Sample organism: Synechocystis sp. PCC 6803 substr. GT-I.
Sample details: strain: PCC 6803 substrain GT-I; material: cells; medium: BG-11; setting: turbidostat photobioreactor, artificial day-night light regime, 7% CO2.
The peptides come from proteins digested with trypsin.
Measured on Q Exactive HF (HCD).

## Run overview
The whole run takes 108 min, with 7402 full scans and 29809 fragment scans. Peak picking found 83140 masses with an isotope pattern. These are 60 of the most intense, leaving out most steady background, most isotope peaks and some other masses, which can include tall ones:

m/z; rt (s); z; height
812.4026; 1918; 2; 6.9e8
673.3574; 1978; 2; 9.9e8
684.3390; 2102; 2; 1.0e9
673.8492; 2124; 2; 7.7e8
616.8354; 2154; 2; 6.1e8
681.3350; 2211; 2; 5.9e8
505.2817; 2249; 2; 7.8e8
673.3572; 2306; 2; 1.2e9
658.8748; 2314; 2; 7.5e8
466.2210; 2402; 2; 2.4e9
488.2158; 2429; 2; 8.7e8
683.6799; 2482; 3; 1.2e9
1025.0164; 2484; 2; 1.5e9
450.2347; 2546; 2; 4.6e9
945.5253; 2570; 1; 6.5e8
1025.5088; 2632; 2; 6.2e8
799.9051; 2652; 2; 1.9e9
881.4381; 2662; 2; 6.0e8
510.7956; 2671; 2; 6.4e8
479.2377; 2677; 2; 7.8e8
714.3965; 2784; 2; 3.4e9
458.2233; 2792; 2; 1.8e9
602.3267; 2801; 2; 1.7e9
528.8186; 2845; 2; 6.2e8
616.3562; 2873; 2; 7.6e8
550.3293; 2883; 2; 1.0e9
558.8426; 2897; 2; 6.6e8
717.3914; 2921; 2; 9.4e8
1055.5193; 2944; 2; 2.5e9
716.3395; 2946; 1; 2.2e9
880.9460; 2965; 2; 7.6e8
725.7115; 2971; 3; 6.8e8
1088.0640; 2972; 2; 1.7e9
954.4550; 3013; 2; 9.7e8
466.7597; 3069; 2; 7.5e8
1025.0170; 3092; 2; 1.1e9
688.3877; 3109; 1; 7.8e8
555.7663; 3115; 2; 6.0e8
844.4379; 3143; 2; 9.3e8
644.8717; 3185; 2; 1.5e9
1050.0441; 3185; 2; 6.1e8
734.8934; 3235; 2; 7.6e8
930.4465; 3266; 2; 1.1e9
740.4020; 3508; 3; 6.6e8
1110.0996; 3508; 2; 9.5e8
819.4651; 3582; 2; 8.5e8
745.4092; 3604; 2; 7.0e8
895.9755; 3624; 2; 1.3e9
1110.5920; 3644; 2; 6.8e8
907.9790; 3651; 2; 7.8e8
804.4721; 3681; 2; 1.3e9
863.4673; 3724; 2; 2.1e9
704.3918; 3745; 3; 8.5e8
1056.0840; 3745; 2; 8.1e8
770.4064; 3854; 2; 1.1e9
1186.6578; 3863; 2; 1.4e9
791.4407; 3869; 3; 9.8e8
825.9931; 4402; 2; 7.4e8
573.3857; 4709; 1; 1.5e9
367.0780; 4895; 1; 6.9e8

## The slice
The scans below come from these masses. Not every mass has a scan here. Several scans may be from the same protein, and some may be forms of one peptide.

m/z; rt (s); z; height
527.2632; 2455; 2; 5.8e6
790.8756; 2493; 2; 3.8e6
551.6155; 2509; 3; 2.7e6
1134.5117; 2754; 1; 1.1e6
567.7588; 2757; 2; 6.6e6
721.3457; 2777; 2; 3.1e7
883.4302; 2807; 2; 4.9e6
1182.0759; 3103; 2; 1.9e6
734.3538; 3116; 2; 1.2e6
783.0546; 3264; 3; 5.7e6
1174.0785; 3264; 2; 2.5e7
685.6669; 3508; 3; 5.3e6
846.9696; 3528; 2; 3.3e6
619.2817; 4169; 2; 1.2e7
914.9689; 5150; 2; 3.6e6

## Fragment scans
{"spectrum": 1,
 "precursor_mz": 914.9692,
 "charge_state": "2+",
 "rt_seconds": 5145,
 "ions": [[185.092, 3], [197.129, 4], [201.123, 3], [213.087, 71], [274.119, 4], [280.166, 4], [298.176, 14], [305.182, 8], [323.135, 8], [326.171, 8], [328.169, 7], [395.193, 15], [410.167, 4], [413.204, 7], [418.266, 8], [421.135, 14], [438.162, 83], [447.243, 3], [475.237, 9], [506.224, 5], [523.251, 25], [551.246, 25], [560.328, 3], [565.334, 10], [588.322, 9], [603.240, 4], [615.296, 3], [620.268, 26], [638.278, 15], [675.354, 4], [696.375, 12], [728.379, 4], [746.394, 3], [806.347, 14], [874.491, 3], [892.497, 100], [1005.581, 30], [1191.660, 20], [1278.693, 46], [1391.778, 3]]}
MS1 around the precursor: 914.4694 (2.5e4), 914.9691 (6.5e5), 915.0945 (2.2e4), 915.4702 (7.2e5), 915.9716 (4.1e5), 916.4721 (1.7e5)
Candidate sequences:
1) (pyro)-QNPDISWIPVMFLSAK [almost certain, 99%]
From: NarL subfamily (slr1909, P73104)
What each peak is: 305.182 (y3); 418.266 (y4); 565.334 (y5); 696.375 (y6); 892.497 (y8); 1005.581 (y9); 1191.660 (y10); 1278.693 (y11); 1391.778 (y12); 323.135 (b3); 438.162 (b4); 551.246 (b5); 638.278 (b6); 201.123 (y2-NH3); 874.491 (y8-H2O); 421.135 (b4-NH3); 620.268 (b6-H2O); 806.347 (b7-H2O); 410.167 (a4); 523.251 (a5); 185.092 (int. PD-CO); 197.129 (int. PV); 213.087 (int. PD); 274.119 (int. SW); 326.171 (int. PDI); 328.169 (int. PVM); 413.204 (int. PDIS); 475.237 (int. PVMF); 588.322 (int. PVMFL); 675.354 (int. PVMFLS)

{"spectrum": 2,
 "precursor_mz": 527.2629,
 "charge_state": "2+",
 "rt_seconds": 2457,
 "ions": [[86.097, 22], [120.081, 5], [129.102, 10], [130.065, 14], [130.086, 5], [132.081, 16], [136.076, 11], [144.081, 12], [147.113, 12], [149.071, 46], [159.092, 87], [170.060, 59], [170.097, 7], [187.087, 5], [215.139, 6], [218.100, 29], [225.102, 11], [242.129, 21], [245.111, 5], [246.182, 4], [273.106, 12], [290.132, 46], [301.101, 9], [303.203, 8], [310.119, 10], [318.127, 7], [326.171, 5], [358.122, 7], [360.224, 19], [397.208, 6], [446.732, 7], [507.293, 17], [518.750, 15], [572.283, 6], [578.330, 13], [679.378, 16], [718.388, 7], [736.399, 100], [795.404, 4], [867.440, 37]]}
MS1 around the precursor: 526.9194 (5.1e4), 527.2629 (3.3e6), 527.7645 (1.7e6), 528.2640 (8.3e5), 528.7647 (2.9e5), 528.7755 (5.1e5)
Candidate sequences:
1) WMGTAFGGVK [almost certain, 99%]
From: S-(hydroxymethyl)glutathione dehydrogenase (frmA, P73138)
What each peak is: 147.113 (y1); 246.182 (y2); 303.203 (y3); 360.224 (y4); 507.293 (y5); 578.330 (y6); 679.378 (y7); 736.399 (y8); 867.440 (y9); 318.127 (b2); 129.102 (y1-H2O); 130.086 (y1-NH3); 718.388 (y8-H2O); 290.132 (a2); 518.750 (precursor-NH3++); 120.081 (immonium F); 159.092 (immonium W)

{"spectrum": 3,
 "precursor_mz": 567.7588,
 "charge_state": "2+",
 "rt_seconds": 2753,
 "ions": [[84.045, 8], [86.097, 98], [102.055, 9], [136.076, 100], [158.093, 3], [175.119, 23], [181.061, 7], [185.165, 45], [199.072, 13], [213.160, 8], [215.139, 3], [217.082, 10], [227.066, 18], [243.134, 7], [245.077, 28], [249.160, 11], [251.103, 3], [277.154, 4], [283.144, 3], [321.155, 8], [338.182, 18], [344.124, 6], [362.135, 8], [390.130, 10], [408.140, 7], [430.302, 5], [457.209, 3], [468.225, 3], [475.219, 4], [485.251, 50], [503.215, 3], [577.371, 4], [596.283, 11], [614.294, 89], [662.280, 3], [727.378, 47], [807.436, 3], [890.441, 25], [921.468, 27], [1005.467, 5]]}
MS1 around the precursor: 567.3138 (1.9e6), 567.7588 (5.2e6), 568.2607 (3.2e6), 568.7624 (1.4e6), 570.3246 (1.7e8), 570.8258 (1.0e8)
Candidate sequences:
1) EDYLEFYR [almost certain, 99%]
From: Heat shock protein (htpG, P74702)
What each peak is: 175.119 (y1); 338.182 (y2); 485.251 (y3); 614.294 (y4); 727.378 (y5); 890.441 (y6); 1005.467 (y7); 245.077 (b2); 408.140 (b3); 158.093 (y1-NH3); 321.155 (y2-NH3); 468.225 (y3-NH3); 596.283 (y4-H2O); 227.066 (b2-H2O); 390.130 (b3-H2O); 503.215 (b4-H2O); 102.055 (a1); 217.082 (a2); 215.139 (int. LE-CO); 243.134 (int. LE); 249.160 (int. YL-CO); 277.154 (int. YL); 84.045 (immonium E-H2O); 86.097 (immonium L/I); 136.076 (immonium Y)

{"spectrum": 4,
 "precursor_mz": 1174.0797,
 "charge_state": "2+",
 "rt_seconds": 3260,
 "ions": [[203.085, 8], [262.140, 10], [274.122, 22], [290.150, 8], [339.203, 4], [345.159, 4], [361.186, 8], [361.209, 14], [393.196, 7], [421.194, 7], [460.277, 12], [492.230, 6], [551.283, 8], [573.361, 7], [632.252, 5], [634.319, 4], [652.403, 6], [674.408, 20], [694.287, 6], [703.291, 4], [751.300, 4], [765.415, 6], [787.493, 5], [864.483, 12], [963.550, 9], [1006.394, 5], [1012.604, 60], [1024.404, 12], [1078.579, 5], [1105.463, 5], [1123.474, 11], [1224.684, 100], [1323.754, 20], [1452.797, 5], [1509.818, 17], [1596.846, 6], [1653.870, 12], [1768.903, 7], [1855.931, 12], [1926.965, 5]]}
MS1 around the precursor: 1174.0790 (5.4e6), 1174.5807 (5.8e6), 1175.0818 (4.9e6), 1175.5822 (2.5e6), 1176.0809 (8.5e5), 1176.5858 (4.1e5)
Candidate sequences:
1) MAAFASDGSGEVPDPQITLVVDK [almost certain, 99%]
From: Heat shock protein (htpG, P74702)
What each peak is: 262.140 (y2); 361.209 (y3); 460.277 (y4); 573.361 (y5); 674.408 (y6); 787.493 (y7); 1012.604 (y9); 1224.684 (y11); 1323.754 (y12); 1452.797 (y13); 1509.818 (y14); 1596.846 (y15); 1653.870 (y16); 1768.903 (y17); 1855.931 (y18); 1926.965 (y19); 203.085 (b2); 274.122 (b3); 421.194 (b4); 492.230 (b5); 694.287 (b7); 1024.404 (b11); 1123.474 (b12); 1006.394 (b11-H2O); 1105.463 (b12-H2O); 393.196 (a4); 290.150 (int. AAF); 339.203 (int. PQI); 361.186 (int. AAFA); 551.283 (int. PDPQI); 652.403 (int. PQITLV)

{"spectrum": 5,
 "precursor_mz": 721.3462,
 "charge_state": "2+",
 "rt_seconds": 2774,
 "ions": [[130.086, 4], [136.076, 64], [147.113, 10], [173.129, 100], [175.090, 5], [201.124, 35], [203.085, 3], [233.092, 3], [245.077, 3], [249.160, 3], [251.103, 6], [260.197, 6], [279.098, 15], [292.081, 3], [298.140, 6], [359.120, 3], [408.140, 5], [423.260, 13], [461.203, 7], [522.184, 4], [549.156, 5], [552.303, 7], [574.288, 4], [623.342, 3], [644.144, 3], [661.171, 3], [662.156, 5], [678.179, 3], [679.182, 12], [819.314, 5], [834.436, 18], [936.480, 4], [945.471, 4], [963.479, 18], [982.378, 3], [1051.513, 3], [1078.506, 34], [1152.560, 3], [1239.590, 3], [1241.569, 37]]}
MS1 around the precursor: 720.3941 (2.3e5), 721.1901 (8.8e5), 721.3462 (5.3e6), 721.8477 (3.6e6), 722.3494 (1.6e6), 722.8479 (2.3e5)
Candidate sequences:
1) SLYDENPAEYLK [almost certain, 99%]
From: Heat shock protein (htpG, P74702)
What each peak is: 147.113 (y1); 260.197 (y2); 423.260 (y3); 552.303 (y4); 623.342 (y5); 834.436 (y7); 963.479 (y8); 1078.506 (y9); 1241.569 (y10); 201.124 (b2); 130.086 (y1-NH3); 945.471 (y8-H2O); 461.203 (b4-H2O); 173.129 (a2); 245.077 (int. DE); 251.103 (int. YD-CO); 279.098 (int. YD); 298.140 (int. PAE); 359.120 (int. DEN); 408.140 (int. YDE); 522.184 (int. YDEN); 574.288 (int. PAEYL); 136.076 (immonium Y)

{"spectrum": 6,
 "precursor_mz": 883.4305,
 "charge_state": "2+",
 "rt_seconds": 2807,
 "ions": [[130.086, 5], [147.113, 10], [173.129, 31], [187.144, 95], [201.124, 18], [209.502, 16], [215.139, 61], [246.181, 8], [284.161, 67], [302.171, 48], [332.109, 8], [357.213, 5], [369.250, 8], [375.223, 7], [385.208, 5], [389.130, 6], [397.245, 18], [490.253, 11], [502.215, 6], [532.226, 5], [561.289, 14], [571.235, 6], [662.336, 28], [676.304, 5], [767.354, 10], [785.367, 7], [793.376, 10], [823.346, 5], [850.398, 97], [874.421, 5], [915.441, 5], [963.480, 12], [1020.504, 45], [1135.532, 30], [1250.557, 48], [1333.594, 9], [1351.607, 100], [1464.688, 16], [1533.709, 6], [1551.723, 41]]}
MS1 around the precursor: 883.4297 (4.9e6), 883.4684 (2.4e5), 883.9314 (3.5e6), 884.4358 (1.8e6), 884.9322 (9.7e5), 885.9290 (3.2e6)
Candidate sequences:
1) TLSITDN(deam)GIGMTADEVK [almost certain, 99%]
From: Heat shock protein (htpG, P74702)
What each peak is: 147.113 (y1); 246.181 (y2); 375.223 (y3); 490.253 (y4); 561.289 (y5); 662.336 (y6); 793.376 (y7); 850.398 (y8); 963.480 (y9); 1020.504 (y10); 1135.532 (y11); 1250.557 (y12); 1351.607 (y13); 676.304 (y13++); 1464.688 (y14); 1551.723 (y15); 215.139 (b2); 302.171 (b3); 130.086 (y1-NH3); 357.213 (y3-H2O); 1333.594 (y13-H2O); 1533.709 (y15-H2O); 767.354 (y15-H2O++); 284.161 (b3-H2O); 397.245 (b4-H2O); 785.367 (b8-H2O); 187.144 (a2); 874.421 (precursor-H2O++); 173.129 (int. LS-CO); 201.124 (int. LS); 332.109 (int. TDN(deam)); 389.130 (int. TDN(deam)G)

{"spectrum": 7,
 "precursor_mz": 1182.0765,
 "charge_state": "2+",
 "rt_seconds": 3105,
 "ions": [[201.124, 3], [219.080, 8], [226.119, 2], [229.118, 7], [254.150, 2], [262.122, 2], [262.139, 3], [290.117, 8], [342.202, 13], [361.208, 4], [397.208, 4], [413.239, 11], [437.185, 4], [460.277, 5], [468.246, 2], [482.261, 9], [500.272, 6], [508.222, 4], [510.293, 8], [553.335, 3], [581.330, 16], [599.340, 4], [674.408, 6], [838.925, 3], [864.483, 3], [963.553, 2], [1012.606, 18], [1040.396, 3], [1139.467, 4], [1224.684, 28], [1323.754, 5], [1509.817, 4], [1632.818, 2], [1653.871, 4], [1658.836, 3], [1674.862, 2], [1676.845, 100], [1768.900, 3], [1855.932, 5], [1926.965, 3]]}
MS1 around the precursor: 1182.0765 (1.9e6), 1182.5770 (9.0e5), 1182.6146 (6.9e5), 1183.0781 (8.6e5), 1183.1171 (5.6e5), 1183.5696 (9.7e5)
Relative to scan 4, the neutral mass is about 15.99 Da heavier. Shared peaks include that scan's y9, y11, y12, y14, y16, y17, y18 and y19. Moved by the same mass: that scan's b2 to 219.080, b3 to 290.117, b4 to 437.185, b5 to 508.222, b11 to 1040.396.
Candidate sequences:
1) M(ox)AAFASDGSGEVPDPQITLVVDK [almost certain, 99%]
From: Heat shock protein (htpG, P74702)
What each peak is: 262.139 (y2); 361.208 (y3); 460.277 (y4); 674.408 (y6); 1012.606 (y9); 1224.684 (y11); 1323.754 (y12); 1509.817 (y14); 1653.871 (y16); 1768.900 (y17); 1855.932 (y18); 1926.965 (y19); 219.080 (b2); 290.117 (b3); 437.185 (b4); 508.222 (b5); 1040.396 (b11); 1139.467 (b12); 226.119 (b3-CH4SO); 262.122 (a3); 553.335 (int. PQITL)

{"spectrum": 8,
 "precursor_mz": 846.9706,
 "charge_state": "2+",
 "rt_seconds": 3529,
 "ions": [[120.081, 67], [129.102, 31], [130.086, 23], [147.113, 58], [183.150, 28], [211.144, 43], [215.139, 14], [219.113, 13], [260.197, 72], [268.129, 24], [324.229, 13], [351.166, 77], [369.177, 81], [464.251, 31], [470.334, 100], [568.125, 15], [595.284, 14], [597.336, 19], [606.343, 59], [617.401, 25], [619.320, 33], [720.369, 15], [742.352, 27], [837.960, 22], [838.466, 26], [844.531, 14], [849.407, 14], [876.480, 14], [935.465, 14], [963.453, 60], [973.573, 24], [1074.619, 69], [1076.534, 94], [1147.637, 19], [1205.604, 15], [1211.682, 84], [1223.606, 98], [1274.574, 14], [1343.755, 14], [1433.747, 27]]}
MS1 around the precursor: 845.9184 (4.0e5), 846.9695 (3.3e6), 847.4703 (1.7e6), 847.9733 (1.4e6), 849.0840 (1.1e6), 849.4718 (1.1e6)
Candidate sequences:
1) GN(-nh3)ITIHTENIFPIIK [more likely than not, 70%]
From: Heat shock protein (htpG, P74702), if the peptide is right
What each peak is: 147.113 (y1); 260.197 (y2); 470.334 (y4); 617.401 (y5); 844.531 (y7); 973.573 (y8); 1074.619 (y9); 1211.682 (y10); 606.343 (y10++); 268.129 (b3); 369.177 (b4); 619.320 (b6); 720.369 (b7); 849.407 (b8); 963.453 (b9); 1076.534 (b10); 1223.606 (b11); 1433.747 (b13); 129.102 (y1-H2O); 130.086 (y1-NH3); 597.336 (y10-H2O++); 351.166 (b4-H2O); 464.251 (b5-H2O); 1205.604 (b11-H2O); 935.465 (a9); 837.960 (precursor-H2O++); 183.150 (int. PI-CO); 211.144 (int. PI); 215.139 (int. IT); 324.229 (int. PII); 120.081 (immonium F); 838.466 (precursor-H2O++ 13C)

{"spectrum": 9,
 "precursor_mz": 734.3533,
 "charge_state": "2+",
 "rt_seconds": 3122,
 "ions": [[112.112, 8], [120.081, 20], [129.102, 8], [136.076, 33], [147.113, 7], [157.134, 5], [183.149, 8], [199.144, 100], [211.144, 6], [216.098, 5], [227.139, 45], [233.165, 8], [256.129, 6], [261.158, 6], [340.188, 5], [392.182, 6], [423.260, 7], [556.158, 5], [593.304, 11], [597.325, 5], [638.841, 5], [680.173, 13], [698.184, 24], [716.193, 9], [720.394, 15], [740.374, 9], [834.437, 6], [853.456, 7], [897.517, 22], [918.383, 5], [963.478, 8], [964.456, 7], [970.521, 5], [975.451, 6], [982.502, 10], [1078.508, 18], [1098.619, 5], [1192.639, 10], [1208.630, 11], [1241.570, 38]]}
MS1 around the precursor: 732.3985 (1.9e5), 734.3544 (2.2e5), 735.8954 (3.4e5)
Candidate sequences:
1) (+26)-SLYDENPAEYLK [about even, 50%]
From: Heat shock protein (htpG, P74702), if the peptide is right
What each peak is: 147.113 (y1); 423.260 (y3); 720.394 (y6); 834.437 (y7); 963.478 (y8); 1078.508 (y9); 1241.570 (y10); 227.139 (b2); 129.102 (y1-H2O); 199.144 (a2); 392.182 (int. LYD); 136.076 (immonium Y)

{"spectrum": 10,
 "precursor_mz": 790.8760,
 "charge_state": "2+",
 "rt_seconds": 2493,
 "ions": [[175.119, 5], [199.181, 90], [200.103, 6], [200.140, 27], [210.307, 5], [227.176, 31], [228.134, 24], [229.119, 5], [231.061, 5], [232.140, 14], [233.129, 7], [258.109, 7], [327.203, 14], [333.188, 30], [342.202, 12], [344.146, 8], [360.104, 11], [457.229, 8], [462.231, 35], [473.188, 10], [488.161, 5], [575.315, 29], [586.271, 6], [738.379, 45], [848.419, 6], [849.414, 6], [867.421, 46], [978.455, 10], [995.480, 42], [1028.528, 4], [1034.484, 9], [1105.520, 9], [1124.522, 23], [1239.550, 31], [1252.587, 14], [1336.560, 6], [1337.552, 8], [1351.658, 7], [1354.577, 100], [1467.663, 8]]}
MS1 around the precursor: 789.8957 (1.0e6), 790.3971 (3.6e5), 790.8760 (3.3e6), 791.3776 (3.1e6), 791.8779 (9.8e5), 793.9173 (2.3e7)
Candidate sequences:
1) LLDDEQEYLETGR [almost certain, 99%]
From: Heat shock protein (htpG, P74702)
What each peak is: 175.119 (y1); 232.140 (y2); 333.188 (y3); 462.231 (y4); 575.315 (y5); 738.379 (y6); 867.421 (y7); 995.480 (y8); 1124.522 (y9); 1239.550 (y10); 1354.577 (y11); 1467.663 (y12); 227.176 (b2); 342.202 (b3); 457.229 (b4); 586.271 (b5); 849.414 (y7-H2O); 978.455 (y8-NH3); 1336.560 (y11-H2O); 1337.552 (y11-NH3); 199.181 (a2); 229.119 (int. LD); 231.061 (int. DD); 258.109 (int. EQ); 344.146 (int. LDD); 360.104 (int. DDE); 473.188 (int. LDDE); 488.161 (int. DDEQ)

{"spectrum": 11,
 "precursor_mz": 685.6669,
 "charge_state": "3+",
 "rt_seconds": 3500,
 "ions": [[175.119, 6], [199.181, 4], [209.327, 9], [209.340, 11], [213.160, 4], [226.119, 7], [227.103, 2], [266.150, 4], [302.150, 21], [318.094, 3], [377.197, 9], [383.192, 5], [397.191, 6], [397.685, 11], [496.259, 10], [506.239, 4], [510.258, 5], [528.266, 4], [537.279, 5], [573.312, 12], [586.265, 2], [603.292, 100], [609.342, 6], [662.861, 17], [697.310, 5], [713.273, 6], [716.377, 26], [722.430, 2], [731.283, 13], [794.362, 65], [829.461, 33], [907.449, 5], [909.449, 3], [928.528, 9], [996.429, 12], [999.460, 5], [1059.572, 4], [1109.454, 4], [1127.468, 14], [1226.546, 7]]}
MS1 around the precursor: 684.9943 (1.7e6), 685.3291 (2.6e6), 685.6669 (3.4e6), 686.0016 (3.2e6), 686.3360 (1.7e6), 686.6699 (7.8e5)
Candidate sequences:
1) SDDPQSTPPAMVLLPEAMR [almost certain, 99%]
From: Heat shock protein (htpG, P74702)
What each peak is: 175.119 (y1); 377.197 (y3); 506.239 (y4); 603.292 (y5); 302.150 (y5++); 716.377 (y6); 829.461 (y7); 928.528 (y8); 1059.572 (y9); 662.861 (y12++); 318.094 (b3); 731.283 (b7); 996.429 (b10); 1127.468 (b11); 1226.546 (b12); 586.265 (y5-NH3); 713.273 (b7-H2O); 1109.454 (b11-H2O); 213.160 (int. VL); 226.119 (int. PQ); 227.103 (int. PE); 266.150 (int. PPA); 383.192 (int. STPP); 397.191 (int. PPAM); 496.259 (int. PPAMV); 609.342 (int. PPAMVL)

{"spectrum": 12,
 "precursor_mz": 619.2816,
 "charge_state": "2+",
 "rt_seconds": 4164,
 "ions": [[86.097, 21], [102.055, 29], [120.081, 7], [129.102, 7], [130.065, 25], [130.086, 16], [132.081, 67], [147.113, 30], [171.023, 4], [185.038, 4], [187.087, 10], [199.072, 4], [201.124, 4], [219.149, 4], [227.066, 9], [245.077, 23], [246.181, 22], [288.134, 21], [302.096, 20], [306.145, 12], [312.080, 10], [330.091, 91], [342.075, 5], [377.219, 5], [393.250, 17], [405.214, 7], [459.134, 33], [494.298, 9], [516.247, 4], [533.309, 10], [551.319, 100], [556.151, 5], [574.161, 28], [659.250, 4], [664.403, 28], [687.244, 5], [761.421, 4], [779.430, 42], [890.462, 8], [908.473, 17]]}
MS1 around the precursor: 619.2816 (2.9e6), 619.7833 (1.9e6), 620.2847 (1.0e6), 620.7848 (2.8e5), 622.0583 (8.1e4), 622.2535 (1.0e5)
Candidate sequences:
1) C(pyrocam)WEDIGTFVK [more likely than not, 75%]
From: Heat shock protein (htpG, P74702), if the peptide is right
What each peak is: 147.113 (y1); 246.181 (y2); 393.250 (y3); 494.298 (y4); 551.319 (y5); 664.403 (y6); 779.430 (y7); 908.473 (y8); 330.091 (b2); 459.134 (b3); 574.161 (b4); 687.244 (b5); 129.102 (y1-H2O); 130.086 (y1-NH3); 533.309 (y5-H2O); 761.421 (y7-H2O); 890.462 (y8-H2O); 312.080 (b2-H2O); 556.151 (b4-H2O); 302.096 (a2); 659.250 (a5); 227.066 (int. ED-H2O); 245.077 (int. ED); 288.134 (int. GTF-H2O); 306.145 (int. GTF); 405.214 (int. GTFV); 86.097 (immonium L/I); 102.055 (immonium E); 120.081 (immonium F)

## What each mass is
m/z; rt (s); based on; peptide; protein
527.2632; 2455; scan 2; WMGTAFGGVK; frmA
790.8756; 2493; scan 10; LLDDEQEYLETGR; htpG
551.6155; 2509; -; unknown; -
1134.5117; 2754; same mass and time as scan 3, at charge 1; EDYLEFYR; htpG
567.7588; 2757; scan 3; EDYLEFYR; htpG
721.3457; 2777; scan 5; SLYDENPAEYLK; htpG
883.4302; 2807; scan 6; TLSITDN(deam)GIGMTADEVK; htpG
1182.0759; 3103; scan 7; M(ox)AAFASDGSGEVPDPQITLVVDK; htpG
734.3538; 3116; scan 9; (+26)-SLYDENPAEYLK (only a guess); htpG, if the peptide is right
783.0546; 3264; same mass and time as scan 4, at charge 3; MAAFASDGSGEVPDPQITLVVDK; htpG
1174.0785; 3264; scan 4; MAAFASDGSGEVPDPQITLVVDK; htpG
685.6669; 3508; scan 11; SDDPQSTPPAMVLLPEAMR; htpG
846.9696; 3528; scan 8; GN(-nh3)ITIHTENIFPIIK (uncertain); htpG, if the peptide is right
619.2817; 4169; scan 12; C(pyrocam)WEDIGTFVK (uncertain); htpG, if the peptide is right
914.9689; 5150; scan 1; (pyro)-QNPDISWIPVMFLSAK; NarL subfamily (P73104)

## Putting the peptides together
- Scans 3, 4, 5, 6, 7, 10 and 11: 6 peptides of Heat shock protein (htpG, P74702). These scans cover residues 48-70, 74-90, 175-187, 227-234, 342-353 and 545-563 of its 658 residues. Scans 8, 9 and 12 may belong here too.